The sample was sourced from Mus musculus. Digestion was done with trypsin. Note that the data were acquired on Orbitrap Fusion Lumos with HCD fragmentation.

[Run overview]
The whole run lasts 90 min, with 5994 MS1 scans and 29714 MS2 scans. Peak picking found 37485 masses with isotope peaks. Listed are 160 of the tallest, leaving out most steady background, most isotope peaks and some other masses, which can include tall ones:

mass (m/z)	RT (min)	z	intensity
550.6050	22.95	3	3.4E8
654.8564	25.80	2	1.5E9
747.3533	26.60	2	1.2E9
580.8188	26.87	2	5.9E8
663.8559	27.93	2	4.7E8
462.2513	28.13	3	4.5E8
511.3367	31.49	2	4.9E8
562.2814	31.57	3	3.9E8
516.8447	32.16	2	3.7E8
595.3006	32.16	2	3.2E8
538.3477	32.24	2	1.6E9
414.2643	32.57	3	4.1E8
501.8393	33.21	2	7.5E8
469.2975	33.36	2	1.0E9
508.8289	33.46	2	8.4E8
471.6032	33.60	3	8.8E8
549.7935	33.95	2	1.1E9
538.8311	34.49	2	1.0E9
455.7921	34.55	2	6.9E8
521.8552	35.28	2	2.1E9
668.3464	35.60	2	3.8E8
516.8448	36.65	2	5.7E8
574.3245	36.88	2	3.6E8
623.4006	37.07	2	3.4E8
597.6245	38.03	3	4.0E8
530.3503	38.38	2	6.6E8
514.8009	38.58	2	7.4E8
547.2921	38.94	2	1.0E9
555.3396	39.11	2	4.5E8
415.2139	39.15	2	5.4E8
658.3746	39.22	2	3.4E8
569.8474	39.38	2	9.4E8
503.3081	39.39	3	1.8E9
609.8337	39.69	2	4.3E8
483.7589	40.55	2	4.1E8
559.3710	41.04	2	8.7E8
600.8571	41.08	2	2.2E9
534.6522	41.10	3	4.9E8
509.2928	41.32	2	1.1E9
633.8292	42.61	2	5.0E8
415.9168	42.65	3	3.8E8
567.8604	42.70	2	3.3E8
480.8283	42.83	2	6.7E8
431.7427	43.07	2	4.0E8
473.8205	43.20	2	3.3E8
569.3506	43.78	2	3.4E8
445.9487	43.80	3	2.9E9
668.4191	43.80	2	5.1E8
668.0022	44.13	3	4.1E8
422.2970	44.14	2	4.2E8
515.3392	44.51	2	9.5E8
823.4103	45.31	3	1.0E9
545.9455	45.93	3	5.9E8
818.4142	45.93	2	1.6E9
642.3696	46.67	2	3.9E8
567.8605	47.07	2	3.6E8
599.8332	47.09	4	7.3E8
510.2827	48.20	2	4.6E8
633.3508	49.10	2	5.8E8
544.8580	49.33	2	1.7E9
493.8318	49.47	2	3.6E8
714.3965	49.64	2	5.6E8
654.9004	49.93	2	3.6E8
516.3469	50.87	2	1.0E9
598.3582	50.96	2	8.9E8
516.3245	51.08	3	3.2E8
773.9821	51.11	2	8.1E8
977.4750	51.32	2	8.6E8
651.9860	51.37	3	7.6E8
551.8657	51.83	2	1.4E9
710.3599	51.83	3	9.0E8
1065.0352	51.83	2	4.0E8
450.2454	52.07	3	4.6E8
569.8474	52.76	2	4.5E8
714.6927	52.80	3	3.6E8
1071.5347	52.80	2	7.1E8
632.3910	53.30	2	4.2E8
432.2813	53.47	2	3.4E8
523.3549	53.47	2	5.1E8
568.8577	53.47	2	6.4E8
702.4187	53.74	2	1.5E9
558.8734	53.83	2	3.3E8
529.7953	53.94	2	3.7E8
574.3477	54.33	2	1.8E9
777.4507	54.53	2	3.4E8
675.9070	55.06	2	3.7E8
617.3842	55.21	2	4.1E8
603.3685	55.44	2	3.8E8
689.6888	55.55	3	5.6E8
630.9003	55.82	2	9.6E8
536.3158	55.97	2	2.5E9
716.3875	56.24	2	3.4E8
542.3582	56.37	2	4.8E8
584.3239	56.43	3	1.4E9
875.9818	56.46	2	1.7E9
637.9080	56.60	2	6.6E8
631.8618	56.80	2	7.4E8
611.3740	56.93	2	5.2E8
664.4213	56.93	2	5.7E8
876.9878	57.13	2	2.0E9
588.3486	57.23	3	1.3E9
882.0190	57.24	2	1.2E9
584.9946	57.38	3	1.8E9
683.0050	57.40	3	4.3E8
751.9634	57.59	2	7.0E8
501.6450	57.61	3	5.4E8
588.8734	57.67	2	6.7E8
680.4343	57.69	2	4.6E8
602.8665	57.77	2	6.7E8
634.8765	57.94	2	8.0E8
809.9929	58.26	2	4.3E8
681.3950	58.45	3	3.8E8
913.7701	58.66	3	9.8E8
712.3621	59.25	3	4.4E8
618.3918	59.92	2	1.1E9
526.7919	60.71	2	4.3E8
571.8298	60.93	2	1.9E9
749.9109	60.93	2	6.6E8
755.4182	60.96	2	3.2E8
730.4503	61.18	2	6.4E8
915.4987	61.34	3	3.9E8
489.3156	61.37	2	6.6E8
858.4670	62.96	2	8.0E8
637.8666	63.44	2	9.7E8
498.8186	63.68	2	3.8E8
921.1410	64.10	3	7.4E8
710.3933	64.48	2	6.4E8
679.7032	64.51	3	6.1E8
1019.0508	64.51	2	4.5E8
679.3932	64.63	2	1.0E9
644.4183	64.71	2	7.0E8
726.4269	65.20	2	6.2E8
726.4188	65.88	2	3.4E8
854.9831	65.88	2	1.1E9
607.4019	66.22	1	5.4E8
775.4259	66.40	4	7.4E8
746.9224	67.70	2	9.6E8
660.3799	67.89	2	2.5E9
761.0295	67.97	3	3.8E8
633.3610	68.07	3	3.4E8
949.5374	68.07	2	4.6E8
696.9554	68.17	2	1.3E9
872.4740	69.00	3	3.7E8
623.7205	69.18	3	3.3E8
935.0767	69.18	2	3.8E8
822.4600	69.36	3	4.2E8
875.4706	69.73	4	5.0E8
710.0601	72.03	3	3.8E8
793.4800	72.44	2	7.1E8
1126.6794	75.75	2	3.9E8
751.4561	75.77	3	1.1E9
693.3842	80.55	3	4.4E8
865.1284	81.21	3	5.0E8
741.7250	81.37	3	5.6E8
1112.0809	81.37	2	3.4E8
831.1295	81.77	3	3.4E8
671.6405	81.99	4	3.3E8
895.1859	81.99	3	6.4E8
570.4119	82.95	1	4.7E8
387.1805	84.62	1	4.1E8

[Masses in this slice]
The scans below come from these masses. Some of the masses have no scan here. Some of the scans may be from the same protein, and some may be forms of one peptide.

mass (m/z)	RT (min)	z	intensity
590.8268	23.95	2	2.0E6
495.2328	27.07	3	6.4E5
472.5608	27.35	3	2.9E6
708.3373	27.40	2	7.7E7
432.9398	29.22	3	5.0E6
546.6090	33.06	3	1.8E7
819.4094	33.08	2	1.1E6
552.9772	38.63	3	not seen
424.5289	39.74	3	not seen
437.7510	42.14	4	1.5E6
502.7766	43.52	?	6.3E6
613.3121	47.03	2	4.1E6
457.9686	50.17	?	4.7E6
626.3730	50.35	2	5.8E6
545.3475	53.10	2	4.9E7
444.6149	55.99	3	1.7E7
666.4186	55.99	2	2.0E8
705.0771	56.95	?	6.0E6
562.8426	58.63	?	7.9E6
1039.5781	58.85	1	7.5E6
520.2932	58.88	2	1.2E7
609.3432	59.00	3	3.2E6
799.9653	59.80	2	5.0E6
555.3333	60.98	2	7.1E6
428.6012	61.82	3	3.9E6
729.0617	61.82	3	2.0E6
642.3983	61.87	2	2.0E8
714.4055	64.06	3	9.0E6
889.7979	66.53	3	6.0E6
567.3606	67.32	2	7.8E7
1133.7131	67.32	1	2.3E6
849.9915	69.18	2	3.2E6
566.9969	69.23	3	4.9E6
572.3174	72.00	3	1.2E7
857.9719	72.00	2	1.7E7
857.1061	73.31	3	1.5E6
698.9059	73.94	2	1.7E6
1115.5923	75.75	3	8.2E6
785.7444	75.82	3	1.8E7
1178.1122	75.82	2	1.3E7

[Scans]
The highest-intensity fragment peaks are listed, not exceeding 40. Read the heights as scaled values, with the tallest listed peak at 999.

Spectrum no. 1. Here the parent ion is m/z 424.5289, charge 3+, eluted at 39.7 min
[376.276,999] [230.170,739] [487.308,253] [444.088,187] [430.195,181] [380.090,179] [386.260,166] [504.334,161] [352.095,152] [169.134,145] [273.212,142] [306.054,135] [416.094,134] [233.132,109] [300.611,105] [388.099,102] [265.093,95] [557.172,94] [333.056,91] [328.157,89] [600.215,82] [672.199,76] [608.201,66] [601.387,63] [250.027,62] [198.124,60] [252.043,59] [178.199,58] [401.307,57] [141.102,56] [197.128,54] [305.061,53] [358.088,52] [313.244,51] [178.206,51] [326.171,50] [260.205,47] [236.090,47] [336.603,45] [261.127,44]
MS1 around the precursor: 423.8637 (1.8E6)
Suggested sequence: no reliable match

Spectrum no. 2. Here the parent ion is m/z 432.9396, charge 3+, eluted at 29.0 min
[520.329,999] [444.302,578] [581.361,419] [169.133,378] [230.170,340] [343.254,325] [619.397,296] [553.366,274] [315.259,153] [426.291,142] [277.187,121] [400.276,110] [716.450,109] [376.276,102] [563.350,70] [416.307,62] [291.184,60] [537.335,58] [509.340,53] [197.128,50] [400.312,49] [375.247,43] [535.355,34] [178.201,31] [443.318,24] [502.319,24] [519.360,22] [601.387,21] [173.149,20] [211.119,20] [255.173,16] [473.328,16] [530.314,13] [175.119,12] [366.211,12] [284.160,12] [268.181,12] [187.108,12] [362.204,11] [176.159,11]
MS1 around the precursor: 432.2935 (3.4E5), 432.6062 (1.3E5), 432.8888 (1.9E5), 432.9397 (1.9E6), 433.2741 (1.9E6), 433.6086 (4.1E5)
Suggested sequence: [TMT6plex]-ITHPVSGK[TMT6plex] (99%)
Peak annotations: 376.276: y1 | 520.329: y3 | 619.397: y4 | 716.450: y5 | 343.254: b1 | 444.302: b2 | 581.361: b3 | 291.184: b3 2+ | 502.319: y3-H2O | 601.387: y4-H2O | 426.291: b2-H2O | 563.350: b3-H2O | 315.259: a1 | 416.307: a2 | 553.366: a3 | 169.133: internal PV-CO | 187.108: internal VS | 197.128: internal PV | 284.160: internal PVS | 230.170: whole tag

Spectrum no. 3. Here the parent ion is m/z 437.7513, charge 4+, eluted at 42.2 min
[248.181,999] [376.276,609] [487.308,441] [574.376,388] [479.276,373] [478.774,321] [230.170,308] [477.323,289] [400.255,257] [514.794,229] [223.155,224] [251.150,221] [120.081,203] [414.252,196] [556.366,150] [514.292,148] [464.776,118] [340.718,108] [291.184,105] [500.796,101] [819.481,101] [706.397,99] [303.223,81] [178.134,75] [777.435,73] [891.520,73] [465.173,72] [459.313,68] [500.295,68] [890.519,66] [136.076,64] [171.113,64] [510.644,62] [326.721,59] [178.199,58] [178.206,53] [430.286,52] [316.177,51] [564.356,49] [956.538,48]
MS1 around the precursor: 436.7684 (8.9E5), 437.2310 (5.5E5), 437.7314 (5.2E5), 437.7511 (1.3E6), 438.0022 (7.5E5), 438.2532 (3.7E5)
Suggested sequence: [TMT6plex]-HLTVFEAM[Oxidation]PTK[TMT6plex] (99%)
Peak annotations: 376.276: y1 | 477.323: y2 | 574.376: y3 | 291.184: b3 2+ | 340.718: b4 2+ | 414.252: b5 2+ | 956.538: b6 | 478.774: b6 2+ | 514.292: b7 2+ | 459.313: y2-H2O | 556.366: y3-H2O | 120.081: imm(F) | 230.170: whole tag | 479.276: b6 2+ iso1

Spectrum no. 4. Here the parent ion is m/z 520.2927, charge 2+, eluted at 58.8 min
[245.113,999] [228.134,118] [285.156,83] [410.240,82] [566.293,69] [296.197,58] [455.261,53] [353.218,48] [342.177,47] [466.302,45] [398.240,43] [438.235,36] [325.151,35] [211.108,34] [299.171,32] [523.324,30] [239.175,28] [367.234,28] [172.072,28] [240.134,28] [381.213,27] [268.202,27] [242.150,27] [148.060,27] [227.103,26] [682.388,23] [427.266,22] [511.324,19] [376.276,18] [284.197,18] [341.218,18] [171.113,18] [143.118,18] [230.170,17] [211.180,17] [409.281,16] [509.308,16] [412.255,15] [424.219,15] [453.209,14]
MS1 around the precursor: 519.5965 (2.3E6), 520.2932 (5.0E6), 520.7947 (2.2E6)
Suggested sequence: VQLGLNGLPE (99%)
Peak annotations: 148.060: y1 | 245.113: y2 | 228.134: b2 | 341.218: b3 | 398.240: b4 | 511.324: b5 | 682.388: b7 | 227.103: y2-H2O | 211.108: b2-NH3 | 381.213: b4-NH3 | 143.118: internal LG-CO | 171.113: internal LG | 172.072: internal NG | 242.150: internal QL | 284.197: internal LGL | 285.156: internal GLN | 299.171: internal QLG | 342.177: internal GLNG | 412.255: internal QLGL

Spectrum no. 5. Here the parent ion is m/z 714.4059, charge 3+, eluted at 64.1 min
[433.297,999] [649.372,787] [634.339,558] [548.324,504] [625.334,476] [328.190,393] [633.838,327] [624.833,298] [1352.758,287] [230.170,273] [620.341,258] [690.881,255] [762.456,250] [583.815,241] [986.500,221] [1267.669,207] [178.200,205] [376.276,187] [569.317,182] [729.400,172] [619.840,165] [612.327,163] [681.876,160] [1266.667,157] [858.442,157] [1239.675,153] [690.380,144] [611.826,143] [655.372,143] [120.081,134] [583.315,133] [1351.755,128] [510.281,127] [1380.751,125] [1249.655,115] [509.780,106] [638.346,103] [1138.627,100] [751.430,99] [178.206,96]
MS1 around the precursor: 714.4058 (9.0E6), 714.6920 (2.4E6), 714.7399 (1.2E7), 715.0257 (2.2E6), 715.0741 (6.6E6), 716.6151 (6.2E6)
Suggested sequence: [TMT6plex]-GRPDLYSFTLITN[Deamidated]GK[TMT6plex] (99%)
Peak annotations: 376.276: y1 | 433.297: y2 | 548.324: y3 | 649.372: y4 | 762.456: y5 | 655.372: b4 | 328.190: b4 2+ | 509.780: b7 2+ | 583.315: b8 2+ | 1266.667: b9 | 633.838: b9 2+ | 690.380: b10 2+ | 638.346: b4-NH3 | 751.430: b5-NH3 | 624.833: b9-H2O 2+ | 120.081: imm(F) | 230.170: whole tag | 510.281: b7 2+ iso1 | 1267.669: b9 iso1

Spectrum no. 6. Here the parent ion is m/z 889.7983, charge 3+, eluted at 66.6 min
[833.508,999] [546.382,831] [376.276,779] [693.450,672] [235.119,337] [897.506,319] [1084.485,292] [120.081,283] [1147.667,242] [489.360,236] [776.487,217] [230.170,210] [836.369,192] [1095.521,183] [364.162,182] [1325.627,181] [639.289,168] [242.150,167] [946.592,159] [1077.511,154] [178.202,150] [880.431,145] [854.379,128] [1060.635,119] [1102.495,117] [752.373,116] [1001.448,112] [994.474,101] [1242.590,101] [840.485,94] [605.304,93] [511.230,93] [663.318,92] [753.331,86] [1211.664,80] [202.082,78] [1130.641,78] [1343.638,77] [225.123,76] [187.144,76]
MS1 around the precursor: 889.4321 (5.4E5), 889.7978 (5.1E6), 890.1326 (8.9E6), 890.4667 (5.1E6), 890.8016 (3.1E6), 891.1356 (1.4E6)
Suggested sequence: LQPHEFQGGTFTISNLGM[Oxidation]FGIK[TMT6plex] (99%)
Peak annotations: 376.276: y1 | 489.360: y2 | 546.382: y3 | 693.450: y4 | 840.485: y5 | 897.506: y6 | 1211.664: y9 | 242.150: b2 | 605.304: b5 | 752.373: b6 | 880.431: b7 | 994.474: b9 | 1095.521: b10 | 1242.590: b11 | 1343.638: b12 | 776.487: y5-CH4SO | 833.508: y6-CH4SO | 946.592: y7-CH4SO | 1060.635: y8-CH4SO | 1147.667: y9-CH4SO | 225.123: b2-NH3 | 1077.511: b10-H2O | 1325.627: b12-H2O | 663.318: b12-H2O 2+ | 202.082: internal SN | 235.119: internal PH | 364.162: internal PHE | 511.230: internal PHEF | 639.289: internal PHEFQ | 120.081: imm(F) | 230.170: whole tag

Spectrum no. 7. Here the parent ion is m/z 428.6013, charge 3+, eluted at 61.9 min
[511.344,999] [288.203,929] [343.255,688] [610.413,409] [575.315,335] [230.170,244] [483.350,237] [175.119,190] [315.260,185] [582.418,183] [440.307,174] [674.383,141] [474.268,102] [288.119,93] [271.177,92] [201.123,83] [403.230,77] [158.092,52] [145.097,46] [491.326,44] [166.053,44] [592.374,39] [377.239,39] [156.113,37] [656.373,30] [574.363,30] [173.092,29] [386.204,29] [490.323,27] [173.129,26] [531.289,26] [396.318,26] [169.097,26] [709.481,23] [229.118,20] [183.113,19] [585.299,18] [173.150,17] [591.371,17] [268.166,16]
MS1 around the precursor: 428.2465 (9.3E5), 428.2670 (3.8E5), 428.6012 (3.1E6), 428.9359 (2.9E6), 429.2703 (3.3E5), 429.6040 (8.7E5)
Suggested sequence: [TMT6plex]-LPAVVTADLR (99%)
Peak annotations: 175.119: y1 | 288.203: y2 | 403.230: y3 | 474.268: y4 | 575.315: y5 | 674.383: y6 | 343.255: b1 | 440.307: b2 | 511.344: b3 | 610.413: b4 | 709.481: b5 | 158.092: y1-NH3 | 271.177: y2-NH3 | 386.204: y3-NH3 | 656.373: y6-H2O | 315.260: a1 | 483.350: a3 | 582.418: a4 | 145.097: internal TA-CO | 169.097: internal PA | 173.092: internal TA | 173.129: internal VT-CO | 183.113: internal VT-H2O | 201.123: internal VT | 229.118: internal DL | 268.166: internal PAV | 288.119: internal TAD | 230.170: whole tag

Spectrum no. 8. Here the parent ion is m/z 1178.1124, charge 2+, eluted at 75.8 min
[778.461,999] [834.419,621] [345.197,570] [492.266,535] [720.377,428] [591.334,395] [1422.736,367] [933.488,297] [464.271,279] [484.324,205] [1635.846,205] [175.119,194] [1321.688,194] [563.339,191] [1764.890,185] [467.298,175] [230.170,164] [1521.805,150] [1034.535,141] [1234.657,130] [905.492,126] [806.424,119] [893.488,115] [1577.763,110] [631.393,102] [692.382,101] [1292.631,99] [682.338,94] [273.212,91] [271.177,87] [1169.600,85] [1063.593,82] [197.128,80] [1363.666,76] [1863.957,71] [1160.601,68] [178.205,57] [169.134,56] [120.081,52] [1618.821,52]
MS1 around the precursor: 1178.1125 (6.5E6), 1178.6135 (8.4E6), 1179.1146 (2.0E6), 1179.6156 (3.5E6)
Suggested sequence: [TMT6plex]-DFVENVTSGNAVDFFPVLR (99%)
Peak annotations: 175.119: y1 | 484.324: y4 | 631.393: y5 | 778.461: y6 | 893.488: y7 | 1063.593: y9 | 1234.657: y11 | 1321.688: y12 | 1422.736: y13 | 1521.805: y14 | 1635.846: y15 | 1764.890: y16 | 1863.957: y17 | 345.197: b1 | 492.266: b2 | 591.334: b3 | 720.377: b4 | 834.419: b5 | 933.488: b6 | 1034.535: b7 | 1292.631: b10 | 1363.666: b11 | 1577.763: b13 | 271.177: y2-NH3 | 467.298: y4-NH3 | 1618.821: y15-NH3 | 464.271: a2 | 563.339: a3 | 692.382: a4 | 806.424: a5 | 905.492: a6 | 1169.600: precursor-NH3 2+ | 169.134: internal PV-CO | 197.128: internal PV | 120.081: imm(F) | 230.170: whole tag

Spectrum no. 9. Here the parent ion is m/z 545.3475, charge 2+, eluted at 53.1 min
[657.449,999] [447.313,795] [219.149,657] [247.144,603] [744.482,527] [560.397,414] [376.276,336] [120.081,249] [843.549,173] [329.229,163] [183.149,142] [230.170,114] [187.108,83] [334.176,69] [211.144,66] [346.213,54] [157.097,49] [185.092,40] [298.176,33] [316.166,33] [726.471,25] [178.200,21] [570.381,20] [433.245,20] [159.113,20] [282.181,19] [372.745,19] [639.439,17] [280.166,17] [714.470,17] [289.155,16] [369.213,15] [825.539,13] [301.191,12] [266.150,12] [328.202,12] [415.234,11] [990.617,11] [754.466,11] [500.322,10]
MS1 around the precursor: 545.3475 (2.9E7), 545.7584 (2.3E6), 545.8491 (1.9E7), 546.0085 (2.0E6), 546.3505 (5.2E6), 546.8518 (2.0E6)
Suggested sequence: VFVSPLAK[TMT6plex] (99%)
Peak annotations: 376.276: y1 | 447.313: y2 | 560.397: y3 | 657.449: y4 | 329.229: y4 2+ | 744.482: y5 | 372.745: y5 2+ | 843.549: y6 | 990.617: y7 | 247.144: b2 | 346.213: b3 | 433.245: b4 | 639.439: y4-H2O | 726.471: y5-H2O | 825.539: y6-H2O | 328.202: b3-H2O | 415.234: b4-H2O | 219.149: a2 | 157.097: internal SP-CO | 159.113: internal VS-CO | 183.149: internal PL-CO | 185.092: internal SP | 187.108: internal VS | 211.144: internal PL | 280.166: internal SPL-H2O | 282.181: internal PLA | 298.176: internal SPL | 316.166: internal FVS-H2O | 334.176: internal FVS | 369.213: internal SPLA | 120.081: imm(F) | 230.170: whole tag

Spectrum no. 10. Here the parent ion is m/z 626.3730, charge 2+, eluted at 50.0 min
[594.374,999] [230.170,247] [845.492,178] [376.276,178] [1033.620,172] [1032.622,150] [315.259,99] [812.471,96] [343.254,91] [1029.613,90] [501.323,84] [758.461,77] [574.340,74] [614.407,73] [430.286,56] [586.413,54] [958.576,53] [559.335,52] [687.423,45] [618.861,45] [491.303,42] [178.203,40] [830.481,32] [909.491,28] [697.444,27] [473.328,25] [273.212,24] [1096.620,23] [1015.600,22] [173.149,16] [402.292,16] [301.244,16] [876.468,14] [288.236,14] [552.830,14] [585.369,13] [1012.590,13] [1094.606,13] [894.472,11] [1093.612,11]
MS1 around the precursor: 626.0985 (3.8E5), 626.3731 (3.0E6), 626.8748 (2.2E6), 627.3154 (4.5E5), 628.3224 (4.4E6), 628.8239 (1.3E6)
Suggested sequence: [TMT6plex]-ISALM[Oxidation]DK[TMT6plex] (99%)
Peak annotations: 376.276: y1 | 491.303: y2 | 909.491: y6 | 343.254: b1 | 430.286: b2 | 501.323: b3 | 614.407: b4 | 876.468: b6 | 574.340: y3-CH4SO | 687.423: y4-CH4SO | 758.461: y5-CH4SO | 845.492: y6-CH4SO | 697.444: b5-CH4SO | 812.471: b6-CH4SO | 315.259: a1 | 402.292: a2 | 473.328: a3 | 586.413: a4 | 594.374: precursor-CH4SO 2+ | 230.170: whole tag

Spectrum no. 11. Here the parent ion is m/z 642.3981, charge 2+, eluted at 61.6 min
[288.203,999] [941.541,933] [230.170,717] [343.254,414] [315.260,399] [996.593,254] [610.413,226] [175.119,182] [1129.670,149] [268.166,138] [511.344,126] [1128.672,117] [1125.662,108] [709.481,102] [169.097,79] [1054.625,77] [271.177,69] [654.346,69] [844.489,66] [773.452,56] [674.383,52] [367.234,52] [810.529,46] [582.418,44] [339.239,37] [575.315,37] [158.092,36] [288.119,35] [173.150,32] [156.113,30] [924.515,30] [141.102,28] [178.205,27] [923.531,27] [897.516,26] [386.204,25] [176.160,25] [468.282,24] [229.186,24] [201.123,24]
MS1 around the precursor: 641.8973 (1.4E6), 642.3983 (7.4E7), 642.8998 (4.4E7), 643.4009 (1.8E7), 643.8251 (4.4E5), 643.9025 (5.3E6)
Same neutral mass as scan 7, in a different charge state and at about the same time. Shared peaks include scan 7's b1, b3, b4, b5, y1, y2, y5 and y6.
Suggested sequence: [TMT6plex]-LPAVVTADLR (99%)
Peak annotations: 175.119: y1 | 288.203: y2 | 575.315: y5 | 674.383: y6 | 773.452: y7 | 844.489: y8 | 941.541: y9 | 343.254: b1 | 511.344: b3 | 610.413: b4 | 709.481: b5 | 810.529: b6 | 996.593: b8 | 158.092: y1-NH3 | 271.177: y2-NH3 | 386.204: y3-NH3 | 923.531: y9-H2O | 924.515: y9-NH3 | 315.260: a1 | 582.418: a4 | 141.102: internal PA-CO | 169.097: internal PA | 201.123: internal VT | 268.166: internal PAV | 288.119: internal TAD | 367.234: internal PAVV | 468.282: internal PAVVT | 230.170: whole tag

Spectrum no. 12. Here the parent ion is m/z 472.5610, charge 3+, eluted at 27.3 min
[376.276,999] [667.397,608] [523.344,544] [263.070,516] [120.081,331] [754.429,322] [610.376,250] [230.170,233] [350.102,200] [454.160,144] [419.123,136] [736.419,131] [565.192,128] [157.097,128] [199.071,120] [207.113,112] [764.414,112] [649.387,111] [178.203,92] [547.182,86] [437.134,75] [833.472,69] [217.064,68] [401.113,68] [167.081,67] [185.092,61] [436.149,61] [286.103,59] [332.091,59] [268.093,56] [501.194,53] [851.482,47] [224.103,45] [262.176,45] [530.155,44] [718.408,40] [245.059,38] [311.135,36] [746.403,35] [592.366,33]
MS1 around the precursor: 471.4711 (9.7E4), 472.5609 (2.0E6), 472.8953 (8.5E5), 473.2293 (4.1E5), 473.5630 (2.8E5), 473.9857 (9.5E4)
Suggested sequence: M[Oxidation]DSSQPSGSFK[TMT6plex] (99%)
Peak annotations: 376.276: y1 | 523.344: y2 | 262.176: y2 2+ | 610.376: y3 | 667.397: y4 | 754.429: y5 | 851.482: y6 | 263.070: b2 | 350.102: b3 | 437.134: b4 | 565.192: b5 | 592.366: y3-H2O | 649.387: y4-H2O | 736.419: y5-H2O | 833.472: y6-H2O | 199.071: b2-CH4SO | 245.059: b2-H2O | 286.103: b3-CH4SO | 332.091: b3-H2O | 419.123: b4-H2O | 501.194: b5-CH4SO | 547.182: b5-H2O | 157.097: internal PS-CO | 167.081: internal PS-H2O | 185.092: internal PS | 120.081: imm(F) | 230.170: whole tag

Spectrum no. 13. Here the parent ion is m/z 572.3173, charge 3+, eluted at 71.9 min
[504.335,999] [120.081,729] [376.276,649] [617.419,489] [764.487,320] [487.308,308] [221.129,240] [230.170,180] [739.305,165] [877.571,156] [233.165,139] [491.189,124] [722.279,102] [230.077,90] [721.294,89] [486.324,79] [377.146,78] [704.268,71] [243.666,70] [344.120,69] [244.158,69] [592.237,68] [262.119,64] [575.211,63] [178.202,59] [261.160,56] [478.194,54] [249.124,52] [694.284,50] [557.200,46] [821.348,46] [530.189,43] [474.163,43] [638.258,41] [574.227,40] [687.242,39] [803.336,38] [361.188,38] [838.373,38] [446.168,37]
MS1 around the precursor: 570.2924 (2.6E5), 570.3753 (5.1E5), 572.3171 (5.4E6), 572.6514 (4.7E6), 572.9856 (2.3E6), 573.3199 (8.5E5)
Suggested sequence: TFNDNFVLFLQK[TMT6plex] (99%)
Peak annotations: 376.276: y1 | 504.335: y2 | 617.419: y3 | 764.487: y4 | 877.571: y5 | 249.124: b2 | 478.194: b4 | 592.237: b5 | 739.305: b6 | 838.373: b7 | 486.324: y2-H2O | 487.308: y2-NH3 | 244.158: y2-NH3 2+ | 574.227: b5-H2O | 575.211: b5-NH3 | 721.294: b6-H2O | 722.279: b6-NH3 | 821.348: b7-NH3 | 221.129: a2 | 230.077: internal ND | 233.165: internal LF-CO | 261.160: internal LF | 262.119: internal FN | 344.120: internal NDN | 361.188: internal NFV | 377.146: internal FND | 491.189: internal FNDN | 120.081: imm(F) | 230.170: whole tag

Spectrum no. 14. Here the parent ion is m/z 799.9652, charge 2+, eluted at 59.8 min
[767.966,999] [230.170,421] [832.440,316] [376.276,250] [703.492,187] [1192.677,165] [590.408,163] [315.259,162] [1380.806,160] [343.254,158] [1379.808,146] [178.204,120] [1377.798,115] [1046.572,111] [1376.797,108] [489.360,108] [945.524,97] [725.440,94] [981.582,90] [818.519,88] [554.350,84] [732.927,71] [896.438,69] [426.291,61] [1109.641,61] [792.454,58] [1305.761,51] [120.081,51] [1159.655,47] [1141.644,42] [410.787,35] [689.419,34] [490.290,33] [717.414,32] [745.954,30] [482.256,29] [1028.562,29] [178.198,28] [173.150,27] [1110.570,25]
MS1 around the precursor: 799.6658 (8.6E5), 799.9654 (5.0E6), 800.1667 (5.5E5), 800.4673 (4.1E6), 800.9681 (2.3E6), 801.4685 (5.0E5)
Suggested sequence: [TMT6plex]-LM[Oxidation]QYDITIK[TMT6plex] (99%)
Peak annotations: 376.276: y1 | 489.360: y2 | 590.408: y3 | 703.492: y4 | 818.519: y5 | 981.582: y6 | 1109.641: y7 | 343.254: b1 | 490.290: b2 | 896.438: b5 | 1110.570: b7 | 1192.677: y8-CH4SO | 426.291: b2-CH4SO | 554.350: b3-CH4SO | 717.414: b4-CH4SO | 832.440: b5-CH4SO | 945.524: b6-CH4SO | 1046.572: b7-CH4SO | 1159.655: b8-CH4SO | 315.259: a1 | 767.966: precursor-CH4SO 2+ | 230.170: whole tag

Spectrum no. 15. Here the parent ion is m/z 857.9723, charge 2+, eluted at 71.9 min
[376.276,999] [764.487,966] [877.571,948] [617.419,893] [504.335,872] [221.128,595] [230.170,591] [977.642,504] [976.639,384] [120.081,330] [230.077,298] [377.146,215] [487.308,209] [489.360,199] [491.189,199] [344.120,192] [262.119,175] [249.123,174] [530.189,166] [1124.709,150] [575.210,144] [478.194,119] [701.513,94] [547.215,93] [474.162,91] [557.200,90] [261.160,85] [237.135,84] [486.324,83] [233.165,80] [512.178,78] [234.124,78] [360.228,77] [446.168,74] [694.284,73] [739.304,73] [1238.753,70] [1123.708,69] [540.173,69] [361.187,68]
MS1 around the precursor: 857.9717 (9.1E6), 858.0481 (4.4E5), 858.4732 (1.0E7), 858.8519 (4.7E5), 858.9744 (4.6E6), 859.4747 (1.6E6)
The same neutral mass as scan 13, in a different charge state and at about the same time. Shared peaks include scan 13's b2, b4, b6, y1, y2, y3, y4 and y5.
Suggested sequence: TFNDNFVLFLQK[TMT6plex] (99%)
Peak annotations: 376.276: y1 | 504.335: y2 | 617.419: y3 | 764.487: y4 | 877.571: y5 | 976.639: y6 | 1123.708: y7 | 249.123: b2 | 478.194: b4 | 739.304: b6 | 486.324: y2-H2O | 487.308: y2-NH3 | 575.210: b5-NH3 | 221.128: a2 | 230.077: internal ND | 233.165: internal LF-CO | 234.124: internal FN-CO | 261.160: internal LF | 262.119: internal FN | 344.120: internal NDN | 360.228: internal FVL | 361.187: internal NFV | 377.146: internal FND | 491.189: internal FNDN | 120.081: imm(F) | 230.170: whole tag

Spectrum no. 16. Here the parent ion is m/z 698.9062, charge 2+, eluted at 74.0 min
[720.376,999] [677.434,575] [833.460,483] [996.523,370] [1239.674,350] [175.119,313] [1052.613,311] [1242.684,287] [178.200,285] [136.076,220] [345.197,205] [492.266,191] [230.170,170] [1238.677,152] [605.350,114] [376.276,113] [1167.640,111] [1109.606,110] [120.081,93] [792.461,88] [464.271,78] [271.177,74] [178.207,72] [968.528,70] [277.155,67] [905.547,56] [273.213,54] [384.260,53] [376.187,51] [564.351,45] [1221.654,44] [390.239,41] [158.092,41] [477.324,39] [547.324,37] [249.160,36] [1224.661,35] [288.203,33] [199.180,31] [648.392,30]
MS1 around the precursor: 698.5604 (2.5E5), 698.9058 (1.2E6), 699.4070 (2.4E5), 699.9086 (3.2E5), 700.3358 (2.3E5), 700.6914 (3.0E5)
Suggested sequence: [TMT6plex]-DFIDIYLLR (99%)
Peak annotations: 175.119: y1 | 288.203: y2 | 564.351: y4 | 677.434: y5 | 792.461: y6 | 905.547: y7 | 1052.613: y8 | 345.197: b1 | 492.266: b2 | 605.350: b3 | 720.376: b4 | 833.460: b5 | 996.523: b6 | 1109.606: b7 | 158.092: y1-NH3 | 271.177: y2-NH3 | 384.260: y3-NH3 | 547.324: y4-NH3 | 464.271: a2 | 968.528: a6 | 249.160: internal IY-CO | 277.155: internal IY | 376.187: internal FID | 390.239: internal IYL | 120.081: imm(F) | 136.076: imm(Y) | 230.170: whole tag

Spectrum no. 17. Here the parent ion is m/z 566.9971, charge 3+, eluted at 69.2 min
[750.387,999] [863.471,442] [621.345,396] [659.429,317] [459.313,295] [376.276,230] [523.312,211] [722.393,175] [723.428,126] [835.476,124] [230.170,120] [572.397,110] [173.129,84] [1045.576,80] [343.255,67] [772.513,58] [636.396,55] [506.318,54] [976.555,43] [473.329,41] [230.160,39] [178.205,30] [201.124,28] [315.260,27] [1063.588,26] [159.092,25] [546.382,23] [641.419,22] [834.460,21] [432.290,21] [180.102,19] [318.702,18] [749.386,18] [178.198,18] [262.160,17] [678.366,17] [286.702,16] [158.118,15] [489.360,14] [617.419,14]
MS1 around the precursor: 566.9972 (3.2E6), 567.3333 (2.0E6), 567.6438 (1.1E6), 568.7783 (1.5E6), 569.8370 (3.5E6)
Suggested sequence: [TMT6plex]-LYDEIISLM[Oxidation]K[TMT6plex] (99%)
Peak annotations: 376.276: y1 | 523.312: y2 | 262.160: y2 2+ | 636.396: y3 | 318.702: y3 2+ | 723.428: y4 | 343.255: b1 | 506.318: b2 | 621.345: b3 | 750.387: b4 | 863.471: b5 | 976.555: b6 | 1063.588: b7 | 459.313: y2-CH4SO | 230.160: y2-CH4SO 2+ | 572.397: y3-CH4SO | 286.702: y3-CH4SO 2+ | 659.429: y4-CH4SO | 772.513: y5-CH4SO | 1045.576: b7-H2O | 315.260: a1 | 722.393: a4 | 835.476: a5 | 173.129: internal IS-CO | 201.124: internal IS | 230.170: whole tag

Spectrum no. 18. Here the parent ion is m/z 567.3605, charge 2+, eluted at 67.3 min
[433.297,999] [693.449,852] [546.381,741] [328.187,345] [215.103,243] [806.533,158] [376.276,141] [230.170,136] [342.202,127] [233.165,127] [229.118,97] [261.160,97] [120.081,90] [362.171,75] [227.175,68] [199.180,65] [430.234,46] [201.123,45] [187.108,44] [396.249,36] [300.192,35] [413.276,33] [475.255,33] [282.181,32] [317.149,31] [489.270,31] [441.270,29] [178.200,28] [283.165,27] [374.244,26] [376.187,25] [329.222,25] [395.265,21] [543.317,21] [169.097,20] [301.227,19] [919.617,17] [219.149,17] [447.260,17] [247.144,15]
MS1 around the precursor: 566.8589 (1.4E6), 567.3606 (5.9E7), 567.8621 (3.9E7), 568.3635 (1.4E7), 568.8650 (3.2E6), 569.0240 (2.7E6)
Suggested sequence: VDLLFLGK[TMT6plex] (99%)
Peak annotations: 376.276: y1 | 433.297: y2 | 546.381: y3 | 693.449: y4 | 806.533: y5 | 919.617: y6 | 215.103: b2 | 328.187: b3 | 441.270: b4 | 187.108: a2 | 300.192: a3 | 413.276: a4 | 199.180: internal LL-CO | 201.123: internal DL-CO | 227.175: internal LL | 229.118: internal DL | 233.165: internal LF-CO | 261.160: internal LF | 342.202: internal DLL | 374.244: internal LLF | 489.270: internal DLLF | 120.081: imm(F) | 230.170: whole tag

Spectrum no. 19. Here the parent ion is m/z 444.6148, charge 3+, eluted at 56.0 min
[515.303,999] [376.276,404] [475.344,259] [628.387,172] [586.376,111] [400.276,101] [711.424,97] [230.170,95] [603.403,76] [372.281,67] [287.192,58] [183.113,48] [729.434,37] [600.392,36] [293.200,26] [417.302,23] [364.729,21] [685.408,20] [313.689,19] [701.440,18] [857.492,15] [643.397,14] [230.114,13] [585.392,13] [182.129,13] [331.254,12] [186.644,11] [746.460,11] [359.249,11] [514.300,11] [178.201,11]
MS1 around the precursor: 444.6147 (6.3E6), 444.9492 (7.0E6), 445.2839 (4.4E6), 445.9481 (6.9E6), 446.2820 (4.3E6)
Suggested sequence: [TMT6plex]-GIDLTQVK[TMT6plex] (99%)
Peak annotations: 376.276: y1 | 475.344: y2 | 603.403: y3 | 287.192: b1 | 400.276: b2 | 515.303: b3 | 628.387: b4 | 729.434: b5 | 857.492: b6 | 359.249: y1-NH3 | 585.392: y3-H2O | 586.376: y3-NH3 | 711.424: b5-H2O | 372.281: a2 | 600.392: a4 | 701.440: a5 | 230.114: internal TQ | 230.170: whole tag

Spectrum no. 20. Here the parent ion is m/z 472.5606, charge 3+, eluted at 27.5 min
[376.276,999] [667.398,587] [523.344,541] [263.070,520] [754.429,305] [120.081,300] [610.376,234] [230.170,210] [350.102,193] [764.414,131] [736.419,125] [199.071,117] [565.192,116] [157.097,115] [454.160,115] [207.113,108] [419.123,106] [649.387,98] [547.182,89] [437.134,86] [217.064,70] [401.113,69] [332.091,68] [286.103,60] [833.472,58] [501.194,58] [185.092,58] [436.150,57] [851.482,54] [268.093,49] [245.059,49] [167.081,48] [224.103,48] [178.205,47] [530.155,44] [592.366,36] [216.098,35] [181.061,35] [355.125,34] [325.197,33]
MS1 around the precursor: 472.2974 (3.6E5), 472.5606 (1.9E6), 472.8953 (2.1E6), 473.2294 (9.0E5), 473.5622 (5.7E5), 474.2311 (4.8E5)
The same precursor as scan 12 and at about the same time. Recurring here: that scan's b4, b5, y1, y2, y3, y4, y5 and y6.
Suggested sequence: M[Oxidation]DSSQPSGSFK[TMT6plex] (99%)
Peak annotations: 376.276: y1 | 523.344: y2 | 610.376: y3 | 667.398: y4 | 754.429: y5 | 851.482: y6 | 263.070: b2 | 350.102: b3 | 437.134: b4 | 565.192: b5 | 592.366: y3-H2O | 649.387: y4-H2O | 325.197: y4-H2O 2+ | 736.419: y5-H2O | 833.472: y6-H2O | 199.071: b2-CH4SO | 245.059: b2-H2O | 286.103: b3-CH4SO | 332.091: b3-H2O | 419.123: b4-H2O | 501.194: b5-CH4SO | 547.182: b5-H2O | 157.097: internal PS-CO | 167.081: internal PS-H2O | 185.092: internal PS | 216.098: internal SQ | 120.081: imm(F) | 230.170: whole tag

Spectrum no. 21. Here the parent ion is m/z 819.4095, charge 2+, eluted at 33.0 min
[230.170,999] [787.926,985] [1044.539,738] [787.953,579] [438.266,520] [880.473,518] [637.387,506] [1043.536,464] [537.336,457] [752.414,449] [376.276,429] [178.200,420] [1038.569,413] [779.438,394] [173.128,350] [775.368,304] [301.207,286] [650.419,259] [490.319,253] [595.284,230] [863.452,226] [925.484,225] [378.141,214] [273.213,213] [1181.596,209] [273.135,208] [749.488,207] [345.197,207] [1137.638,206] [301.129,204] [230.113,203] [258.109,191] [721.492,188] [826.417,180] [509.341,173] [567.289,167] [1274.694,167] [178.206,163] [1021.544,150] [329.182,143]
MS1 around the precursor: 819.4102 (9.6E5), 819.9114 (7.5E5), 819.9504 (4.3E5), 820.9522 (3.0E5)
Suggested sequence: TVQEHYQDFNK[TMT6plex] (99%)
Peak annotations: 376.276: y1 | 490.319: y2 | 637.387: y3 | 752.414: y4 | 880.473: y5 | 1043.536: y6 | 329.182: b3 | 595.284: b5 | 863.452: y5-NH3 | 173.128: a2 | 567.289: a5 | 230.170: whole tag

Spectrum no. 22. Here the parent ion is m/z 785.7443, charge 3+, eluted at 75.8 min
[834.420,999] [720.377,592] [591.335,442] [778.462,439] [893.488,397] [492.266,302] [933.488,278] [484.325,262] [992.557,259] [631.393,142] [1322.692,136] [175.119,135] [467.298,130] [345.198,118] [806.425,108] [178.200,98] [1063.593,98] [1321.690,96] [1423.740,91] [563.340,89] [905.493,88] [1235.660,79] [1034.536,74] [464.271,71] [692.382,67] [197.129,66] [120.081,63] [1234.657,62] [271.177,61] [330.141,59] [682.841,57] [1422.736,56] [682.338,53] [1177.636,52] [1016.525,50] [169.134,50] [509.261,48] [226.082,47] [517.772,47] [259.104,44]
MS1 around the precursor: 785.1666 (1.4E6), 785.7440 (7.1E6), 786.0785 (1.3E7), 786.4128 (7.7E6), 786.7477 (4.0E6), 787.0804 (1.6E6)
Same neutral mass as scan 8, in a different charge state and at about the same time. Shared peaks include scan 8's y4, y5, y6, y7, y9, y11, y12 and y13.
Suggested sequence: [TMT6plex]-DFVENVTSGNAVDFFPVLR (99%)
Peak annotations: 175.119: y1 | 484.325: y4 | 631.393: y5 | 778.462: y6 | 893.488: y7 | 992.557: y8 | 1063.593: y9 | 1177.636: y10 | 1234.657: y11 | 1321.690: y12 | 1422.736: y13 | 345.198: b1 | 492.266: b2 | 591.335: b3 | 720.377: b4 | 834.420: b5 | 933.488: b6 | 1034.536: b7 | 271.177: y2-NH3 | 467.298: y4-NH3 | 1016.525: b7-H2O | 464.271: a2 | 563.340: a3 | 692.382: a4 | 806.425: a5 | 905.493: a6 | 169.134: internal PV-CO | 197.129: internal PV | 259.104: internal SGN | 330.141: internal SGNA | 120.081: imm(F) | 1235.660: y11 iso1 | 1322.692: y12 iso1 | 1423.740: y13 iso1

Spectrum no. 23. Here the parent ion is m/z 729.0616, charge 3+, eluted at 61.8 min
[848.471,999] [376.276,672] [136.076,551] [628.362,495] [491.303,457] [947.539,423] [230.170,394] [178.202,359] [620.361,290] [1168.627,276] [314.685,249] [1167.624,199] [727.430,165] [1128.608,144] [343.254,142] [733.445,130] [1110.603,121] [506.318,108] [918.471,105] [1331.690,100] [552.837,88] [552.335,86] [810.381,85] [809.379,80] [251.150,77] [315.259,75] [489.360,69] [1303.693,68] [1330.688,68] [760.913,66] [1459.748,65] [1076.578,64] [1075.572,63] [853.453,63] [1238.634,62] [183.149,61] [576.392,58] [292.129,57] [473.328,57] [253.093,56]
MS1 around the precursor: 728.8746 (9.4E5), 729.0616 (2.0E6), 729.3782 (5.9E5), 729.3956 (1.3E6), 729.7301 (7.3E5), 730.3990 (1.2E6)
Suggested sequence: [TMT6plex]-LYNLDVYGYQVHDK[TMT6plex] (99%)
Peak annotations: 376.276: y1 | 491.303: y2 | 628.362: y3 | 314.685: y3 2+ | 727.430: y4 | 1075.572: y7 | 1238.634: y8 | 343.254: b1 | 506.318: b2 | 620.361: b3 | 733.445: b4 | 848.471: b5 | 947.539: b6 | 1110.603: b7 | 1167.624: b8 | 1330.688: b9 | 315.259: a1 | 253.093: internal HD | 292.129: internal YQ | 136.076: imm(Y) | 230.170: whole tag | 1076.578: y7 iso1 | 1168.627: b8 iso1 | 1331.690: b9 iso1

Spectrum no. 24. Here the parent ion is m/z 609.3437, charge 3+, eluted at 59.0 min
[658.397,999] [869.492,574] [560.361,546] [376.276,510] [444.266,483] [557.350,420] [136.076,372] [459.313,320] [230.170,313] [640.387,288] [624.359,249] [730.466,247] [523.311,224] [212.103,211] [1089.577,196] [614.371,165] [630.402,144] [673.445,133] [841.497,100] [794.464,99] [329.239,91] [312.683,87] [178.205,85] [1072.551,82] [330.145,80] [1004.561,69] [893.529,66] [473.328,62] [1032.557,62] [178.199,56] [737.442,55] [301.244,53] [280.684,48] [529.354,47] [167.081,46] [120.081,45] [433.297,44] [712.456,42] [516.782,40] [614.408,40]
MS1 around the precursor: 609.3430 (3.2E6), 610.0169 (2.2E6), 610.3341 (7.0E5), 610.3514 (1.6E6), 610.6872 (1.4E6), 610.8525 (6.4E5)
Suggested sequence: [TMT6plex]-VDLTPNYGLTM[Oxidation]K[TMT6plex] (99%)
Peak annotations: 376.276: y1 | 523.311: y2 | 624.359: y3 | 312.683: y3 2+ | 737.442: y4 | 794.464: y5 | 329.239: b1 | 444.266: b2 | 557.350: b3 | 658.397: b4 | 869.492: b6 | 1032.557: b7 | 1089.577: b8 | 459.313: y2-CH4SO | 560.361: y3-CH4SO | 280.684: y3-CH4SO 2+ | 673.445: y4-CH4SO | 730.466: y5-CH4SO | 893.529: y6-CH4SO | 640.387: b4-H2O | 1072.551: b8-NH3 | 301.244: a1 | 529.354: a3 | 630.402: a4 | 841.497: a6 | 1004.561: a7 | 212.103: internal PN | 136.076: imm(Y) | 230.170: whole tag

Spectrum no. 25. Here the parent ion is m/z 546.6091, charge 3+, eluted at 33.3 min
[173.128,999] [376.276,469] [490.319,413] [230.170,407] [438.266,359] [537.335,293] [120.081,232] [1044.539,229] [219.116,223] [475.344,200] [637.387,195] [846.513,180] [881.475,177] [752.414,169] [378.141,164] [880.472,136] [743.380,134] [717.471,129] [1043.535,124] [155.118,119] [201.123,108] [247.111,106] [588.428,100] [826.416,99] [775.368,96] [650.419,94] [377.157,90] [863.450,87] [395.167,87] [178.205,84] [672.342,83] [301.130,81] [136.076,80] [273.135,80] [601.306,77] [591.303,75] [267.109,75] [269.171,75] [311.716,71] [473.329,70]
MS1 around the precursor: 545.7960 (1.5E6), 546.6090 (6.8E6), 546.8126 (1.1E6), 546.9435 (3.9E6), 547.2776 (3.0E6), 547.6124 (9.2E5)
Same neutral mass as scan 21, at another charge and at about the same time. The peaks in common include that scan's y1, y2, y3, y4, y5 and y6.
Suggested sequence: TVQEHYQDFNK[TMT6plex] (99%)
Peak annotations: 376.276: y1 | 490.319: y2 | 637.387: y3 | 752.414: y4 | 880.472: y5 | 1043.535: y6 | 201.123: b2 | 863.450: y5-NH3 | 173.128: a2 | 267.109: internal EH | 273.135: internal HY-CO | 301.130: internal HY | 377.157: internal QEH-H2O | 395.167: internal QEH | 120.081: imm(F) | 136.076: imm(Y) | 230.170: whole tag

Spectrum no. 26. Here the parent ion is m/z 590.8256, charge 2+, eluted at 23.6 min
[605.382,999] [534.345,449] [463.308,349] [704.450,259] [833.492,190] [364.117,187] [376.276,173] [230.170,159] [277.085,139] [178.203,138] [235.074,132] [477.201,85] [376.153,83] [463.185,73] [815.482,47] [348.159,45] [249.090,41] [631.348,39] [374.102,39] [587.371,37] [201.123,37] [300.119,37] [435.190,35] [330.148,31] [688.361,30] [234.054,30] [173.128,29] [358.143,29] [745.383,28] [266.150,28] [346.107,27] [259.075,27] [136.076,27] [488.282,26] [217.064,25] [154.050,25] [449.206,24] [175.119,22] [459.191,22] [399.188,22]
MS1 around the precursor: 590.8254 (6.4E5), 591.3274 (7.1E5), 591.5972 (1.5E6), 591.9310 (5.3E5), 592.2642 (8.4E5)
Suggested sequence: ISM[Oxidation]EVAASK[TMT6plex] (99%)
Peak annotations: 376.276: y1 | 463.308: y2 | 534.345: y3 | 605.382: y4 | 704.450: y5 | 833.492: y6 | 201.123: b2 | 348.159: b3 | 477.201: b4 | 587.371: y4-H2O | 815.482: y6-H2O | 330.148: b3-H2O | 459.191: b4-H2O | 173.128: a2 | 449.206: a4 | 217.064: internal SM[Oxidation]-H2O | 235.074: internal SM[Oxidation] | 249.090: internal M[Oxidation]E-CO | 259.075: internal M[Oxidation]E-H2O | 277.085: internal M[Oxidation]E | 346.107: internal SM[Oxidation]E-H2O | 358.143: internal M[Oxidation]EV-H2O | 364.117: internal SM[Oxidation]E | 376.153: internal M[Oxidation]EV | 463.185: internal SM[Oxidation]EV | 230.170: whole tag

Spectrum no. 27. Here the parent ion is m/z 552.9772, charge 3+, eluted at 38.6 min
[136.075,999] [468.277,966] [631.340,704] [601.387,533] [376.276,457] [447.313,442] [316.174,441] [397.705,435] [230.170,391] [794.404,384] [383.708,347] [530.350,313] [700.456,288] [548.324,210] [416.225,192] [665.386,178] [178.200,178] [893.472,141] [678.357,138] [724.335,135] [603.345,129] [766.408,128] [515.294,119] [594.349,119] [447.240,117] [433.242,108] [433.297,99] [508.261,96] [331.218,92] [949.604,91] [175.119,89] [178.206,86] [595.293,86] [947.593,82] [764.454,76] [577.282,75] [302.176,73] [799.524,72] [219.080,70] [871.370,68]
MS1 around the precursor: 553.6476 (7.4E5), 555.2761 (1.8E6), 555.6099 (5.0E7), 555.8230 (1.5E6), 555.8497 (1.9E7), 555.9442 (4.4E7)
Suggested sequence: [TMT6plex]-THYYVVAM[Oxidation]AK[TMT6plex] (99%)
Peak annotations: 376.276: y1 | 447.313: y2 | 594.349: y3 | 665.386: y4 | 764.454: y5 | 331.218: b1 | 468.277: b2 | 631.340: b3 | 316.174: b3 2+ | 794.404: b4 | 397.705: b4 2+ | 893.472: b5 | 447.240: b5 2+ | 530.350: y3-CH4SO | 601.387: y4-CH4SO | 700.456: y5-CH4SO | 799.524: y6-CH4SO | 603.345: a3 | 766.408: a4 | 219.080: internal AM[Oxidation] | 433.242: internal YVVA | 136.075: imm(Y) | 230.170: whole tag

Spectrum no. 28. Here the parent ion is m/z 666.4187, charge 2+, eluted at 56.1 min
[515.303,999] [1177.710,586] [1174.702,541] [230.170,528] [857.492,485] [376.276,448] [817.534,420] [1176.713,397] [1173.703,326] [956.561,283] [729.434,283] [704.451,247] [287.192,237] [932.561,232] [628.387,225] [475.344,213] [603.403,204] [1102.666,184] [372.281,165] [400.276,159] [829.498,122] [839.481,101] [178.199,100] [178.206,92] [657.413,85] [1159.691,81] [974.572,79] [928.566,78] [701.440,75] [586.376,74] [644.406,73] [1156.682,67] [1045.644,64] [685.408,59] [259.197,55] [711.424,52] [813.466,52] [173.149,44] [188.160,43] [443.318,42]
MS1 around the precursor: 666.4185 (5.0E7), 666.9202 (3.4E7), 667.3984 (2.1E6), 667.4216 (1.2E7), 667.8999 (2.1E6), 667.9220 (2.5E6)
Same neutral mass as scan 19, in a different charge state and at about the same time. The peaks in common include that scan's b2, b3, b4, b5, b6, y1, y2 and y3.
Suggested sequence: [TMT6plex]-GIDLTQVK[TMT6plex] (99%)
Peak annotations: 376.276: y1 | 475.344: y2 | 603.403: y3 | 704.451: y4 | 817.534: y5 | 932.561: y6 | 1045.644: y7 | 287.192: b1 | 400.276: b2 | 515.303: b3 | 628.387: b4 | 729.434: b5 | 857.492: b6 | 956.561: b7 | 586.376: y3-NH3 | 711.424: b5-H2O | 839.481: b6-H2O | 259.197: a1 | 372.281: a2 | 701.440: a5 | 829.498: a6 | 928.566: a7 | 657.413: precursor-H2O 2+ | 230.170: whole tag

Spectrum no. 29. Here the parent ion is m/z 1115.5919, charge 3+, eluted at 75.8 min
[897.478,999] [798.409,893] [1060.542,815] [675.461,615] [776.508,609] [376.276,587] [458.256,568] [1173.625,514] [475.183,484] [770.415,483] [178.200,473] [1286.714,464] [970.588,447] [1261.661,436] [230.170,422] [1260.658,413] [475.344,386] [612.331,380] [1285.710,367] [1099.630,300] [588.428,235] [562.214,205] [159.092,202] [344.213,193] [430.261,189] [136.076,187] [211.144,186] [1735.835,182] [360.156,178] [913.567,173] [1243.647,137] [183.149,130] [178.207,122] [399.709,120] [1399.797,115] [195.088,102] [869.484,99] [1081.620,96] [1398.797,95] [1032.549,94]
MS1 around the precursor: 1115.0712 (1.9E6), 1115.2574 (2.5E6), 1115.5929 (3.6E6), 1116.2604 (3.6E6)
Suggested sequence: [TMT6plex]-NNPGWVYISPFDDPLIWEGHTSLVK[TMT6plex] picked at isotope +2 (99%)
Peak annotations: 376.276: y1 | 475.344: y2 | 588.428: y3 | 675.461: y4 | 776.508: y5 | 913.567: y6 | 970.588: y7 | 1099.630: y8 | 1285.710: y9 | 1398.797: y10 | 344.213: b1 | 458.256: b2 | 612.331: b4 | 798.409: b5 | 897.478: b6 | 1060.542: b7 | 1173.625: b8 | 1260.658: b9 | 1081.620: y8-H2O | 430.261: a2 | 770.415: a5 | 869.484: a6 | 1032.549: a7 | 183.149: internal PL-CO | 195.088: internal GH | 211.144: internal PL | 360.156: internal PFD | 475.183: internal PFDD | 136.076: imm(Y) | 159.092: imm(W) | 230.170: whole tag | 1261.661: b9 iso1 | 1286.714: y9 iso1 | 1399.797: y10 iso1

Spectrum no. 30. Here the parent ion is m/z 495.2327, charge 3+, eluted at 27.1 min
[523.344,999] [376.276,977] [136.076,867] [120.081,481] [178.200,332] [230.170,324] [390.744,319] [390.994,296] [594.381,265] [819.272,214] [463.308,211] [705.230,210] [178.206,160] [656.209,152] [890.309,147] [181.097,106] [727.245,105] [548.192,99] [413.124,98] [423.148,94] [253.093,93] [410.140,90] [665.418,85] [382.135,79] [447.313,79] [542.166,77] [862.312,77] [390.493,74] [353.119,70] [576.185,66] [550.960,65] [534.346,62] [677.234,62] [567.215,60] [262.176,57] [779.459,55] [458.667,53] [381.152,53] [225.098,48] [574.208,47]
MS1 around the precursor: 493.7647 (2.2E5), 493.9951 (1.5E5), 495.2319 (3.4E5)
Suggested sequence: YC[Carbamidomethyl]DHENAAFK[TMT6plex] (99%)
Peak annotations: 376.276: y1 | 523.344: y2 | 262.176: y2 2+ | 594.381: y3 | 665.418: y4 | 779.459: y5 | 576.185: b4 | 705.230: b5 | 353.119: b5 2+ | 819.272: b6 | 410.140: b6 2+ | 890.309: b7 | 548.192: a4 | 677.234: a5 | 862.312: a7 | 225.098: internal DH-CO | 253.093: internal DH | 381.152: internal HEN | 382.135: internal DHE | 413.124: internal C[Carbamidomethyl]DH | 542.166: internal C[Carbamidomethyl]DHE | 120.081: imm(F) | 136.076: imm(Y) | 230.170: whole tag

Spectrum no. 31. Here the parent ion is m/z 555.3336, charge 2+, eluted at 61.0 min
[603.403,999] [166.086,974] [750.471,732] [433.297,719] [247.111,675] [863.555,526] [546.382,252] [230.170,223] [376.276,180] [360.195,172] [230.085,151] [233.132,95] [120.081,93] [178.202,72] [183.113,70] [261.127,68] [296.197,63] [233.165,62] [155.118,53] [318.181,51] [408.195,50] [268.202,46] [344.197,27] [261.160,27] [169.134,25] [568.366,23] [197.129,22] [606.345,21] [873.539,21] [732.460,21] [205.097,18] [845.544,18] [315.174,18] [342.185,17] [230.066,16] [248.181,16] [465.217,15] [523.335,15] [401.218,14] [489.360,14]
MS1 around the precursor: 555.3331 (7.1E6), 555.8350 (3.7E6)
Suggested sequence: VM[Oxidation]LFGLGK[TMT6plex] (99%)
Peak annotations: 376.276: y1 | 433.297: y2 | 546.382: y3 | 603.403: y4 | 750.471: y5 | 863.555: y6 | 247.111: b2 | 360.195: b3 | 183.113: b2-CH4SO | 296.197: b3-CH4SO | 342.185: b3-H2O | 523.335: precursor-CH4SO 2+ | 205.097: internal FG | 233.132: internal M[Oxidation]L-CO | 233.165: internal LF-CO | 261.127: internal M[Oxidation]L | 261.160: internal LF | 318.181: internal LFG | 408.195: internal M[Oxidation]LF | 465.217: internal M[Oxidation]LFG | 120.081: imm(F) | 230.170: whole tag

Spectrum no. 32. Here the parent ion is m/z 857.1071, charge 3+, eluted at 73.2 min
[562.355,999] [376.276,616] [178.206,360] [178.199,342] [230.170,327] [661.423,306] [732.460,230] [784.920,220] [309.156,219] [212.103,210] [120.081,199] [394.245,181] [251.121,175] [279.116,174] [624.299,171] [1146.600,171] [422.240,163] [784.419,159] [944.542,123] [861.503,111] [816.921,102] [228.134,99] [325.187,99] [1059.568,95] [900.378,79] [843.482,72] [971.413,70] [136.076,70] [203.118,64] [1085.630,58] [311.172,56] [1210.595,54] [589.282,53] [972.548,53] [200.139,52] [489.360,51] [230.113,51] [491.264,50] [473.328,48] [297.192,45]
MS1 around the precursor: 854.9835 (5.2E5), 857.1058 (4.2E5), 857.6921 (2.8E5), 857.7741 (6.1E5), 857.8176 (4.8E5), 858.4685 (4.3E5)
Suggested sequence: FMVQTIFAPPNISDM[Oxidation]EAVWK[TMT6plex] (90%)
Peak annotations: 376.276: y1 | 562.355: y2 | 661.423: y3 | 732.460: y4 | 861.503: y5 | 1210.595: y8 | 279.116: b2 | 944.542: y6-CH4SO | 1059.568: y7-CH4SO | 1146.600: y8-CH4SO | 589.282: b5-H2O | 251.121: a2 | 200.139: internal VQ-CO | 212.103: internal PN | 228.134: internal VQ | 230.113: internal QT | 309.156: internal PPN | 325.187: internal PNI | 422.240: internal PPNI | 624.299: internal PPNISD | 120.081: imm(F) | 230.170: whole tag

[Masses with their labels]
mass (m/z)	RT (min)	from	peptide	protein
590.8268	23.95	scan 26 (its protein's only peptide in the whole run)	ISM[Oxidation]EVAASK[TMT6plex]	Agpat3 (rests on one peptide)
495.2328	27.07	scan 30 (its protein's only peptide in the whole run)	YC[Carbamidomethyl]DHENAAFK[TMT6plex]	Tor1aip1 (or a close relative) (rests on one peptide)
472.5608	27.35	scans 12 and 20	M[Oxidation]DSSQPSGSFK[TMT6plex]	Sds
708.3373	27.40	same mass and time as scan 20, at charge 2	M[Oxidation]DSSQPSGSFK[TMT6plex]	Sds
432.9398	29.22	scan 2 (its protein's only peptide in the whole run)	[TMT6plex]-ITHPVSGK[TMT6plex]	Nudt9 (rests on one peptide)
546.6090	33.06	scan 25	TVQEHYQDFNK[TMT6plex]	Cyp1a2
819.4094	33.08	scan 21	TVQEHYQDFNK[TMT6plex]	Cyp1a2
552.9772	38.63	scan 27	[TMT6plex]-THYYVVAM[Oxidation]AK[TMT6plex]	Inhca
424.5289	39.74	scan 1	no label	-
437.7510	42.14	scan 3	[TMT6plex]-HLTVFEAM[Oxidation]PTK[TMT6plex]	Inhca
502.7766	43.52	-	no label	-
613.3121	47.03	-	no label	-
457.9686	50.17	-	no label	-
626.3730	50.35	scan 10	[TMT6plex]-ISALM[Oxidation]DK[TMT6plex]	Chmp1b1 (or a close relative)
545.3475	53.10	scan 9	VFVSPLAK[TMT6plex]	Dlat
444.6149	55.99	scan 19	[TMT6plex]-GIDLTQVK[TMT6plex]	Dlat
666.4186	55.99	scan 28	[TMT6plex]-GIDLTQVK[TMT6plex]	Dlat
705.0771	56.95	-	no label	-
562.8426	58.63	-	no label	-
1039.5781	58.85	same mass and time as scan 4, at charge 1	VQLGLNGLPE	Sds
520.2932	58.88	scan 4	VQLGLNGLPE	Sds
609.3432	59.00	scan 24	[TMT6plex]-VDLTPNYGLTM[Oxidation]K[TMT6plex]	Cyp1a2
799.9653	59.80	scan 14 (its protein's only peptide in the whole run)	[TMT6plex]-LM[Oxidation]QYDITIK[TMT6plex]	Itih1 (rests on one peptide)
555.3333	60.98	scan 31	VM[Oxidation]LFGLGK[TMT6plex]	Cyp1a2
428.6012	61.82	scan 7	[TMT6plex]-LPAVVTADLR	Etfb
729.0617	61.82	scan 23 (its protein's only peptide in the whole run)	[TMT6plex]-LYNLDVYGYQVHDK[TMT6plex]	Ganc (rests on one peptide)
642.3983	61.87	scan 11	[TMT6plex]-LPAVVTADLR	Etfb
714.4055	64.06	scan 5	[TMT6plex]-GRPDLYSFTLITN[Deamidated]GK[TMT6plex]	Cyp1a2 (or a close relative)
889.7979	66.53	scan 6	LQPHEFQGGTFTISNLGM[Oxidation]FGIK[TMT6plex]	Dlat
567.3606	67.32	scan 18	VDLLFLGK[TMT6plex]	Etfb
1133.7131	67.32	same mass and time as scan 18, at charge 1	VDLLFLGK[TMT6plex]	Etfb
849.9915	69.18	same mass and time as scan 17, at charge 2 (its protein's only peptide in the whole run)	[TMT6plex]-LYDEIISLM[Oxidation]K[TMT6plex]	Lipa (rests on one peptide)
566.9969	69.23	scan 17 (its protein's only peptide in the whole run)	[TMT6plex]-LYDEIISLM[Oxidation]K[TMT6plex]	Lipa (rests on one peptide)
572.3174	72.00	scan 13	TFNDNFVLFLQK[TMT6plex]	Cyp1a2
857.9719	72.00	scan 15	TFNDNFVLFLQK[TMT6plex]	Cyp1a2
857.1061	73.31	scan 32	FMVQTIFAPPNISDM[Oxidation]EAVWK[TMT6plex]	Vapa
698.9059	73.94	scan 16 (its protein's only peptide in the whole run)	[TMT6plex]-DFIDIYLLR	Cyp2b10 (rests on one peptide)
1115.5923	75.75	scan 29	[TMT6plex]-NNPGWVYISPFDDPLIWEGHTSLVK[TMT6plex] picked at isotope +2	Sds
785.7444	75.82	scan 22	[TMT6plex]-DFVENVTSGNAVDFFPVLR	Cyp1a2
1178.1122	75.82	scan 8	[TMT6plex]-DFVENVTSGNAVDFFPVLR	Cyp1a2

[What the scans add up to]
- Scans 3 and 27: 2 peptides of Inhibitor of carbonic anhydrase (Inhca, Q9DBD0). These scans cover residues 112-121 and 226-236 of its 700 residues.
- Scans 4, 12, 20 and 29: 3 peptides of L-serine dehydratase/L-threonine deaminase (Sds, Q8VBT2). These scans cover residues 31-41, 126-150 and 318-327 of its 327 residues.
- Scans 5, 8, 13, 15, 21, 22, 24, 25 and 31: 6 peptides of Cytochrome P450 1A2 (Cyp1a2, P00186). These scans cover residues 106-120, 224-242, 254-276, 446-453 and 487-498 of its 513 residues. 1 of the peptides could also come from a close relative.
- Scans 6, 9, 19 and 28: 3 peptides of Dihydrolipoyllysine-residue acetyltransferase component of pyruvate dehydrogenase complex, mitochondrial (Dlat, Q8BMF4). These scans cover residues 350-357, 364-371 and 548-569 of its 642 residues.
- Scans 7, 11 and 18: 2 peptides of Electron transfer flavoprotein subunit beta (Etfb, Q9DCW4). These scans cover residues 117-124 and 177-186 of its 255 residues.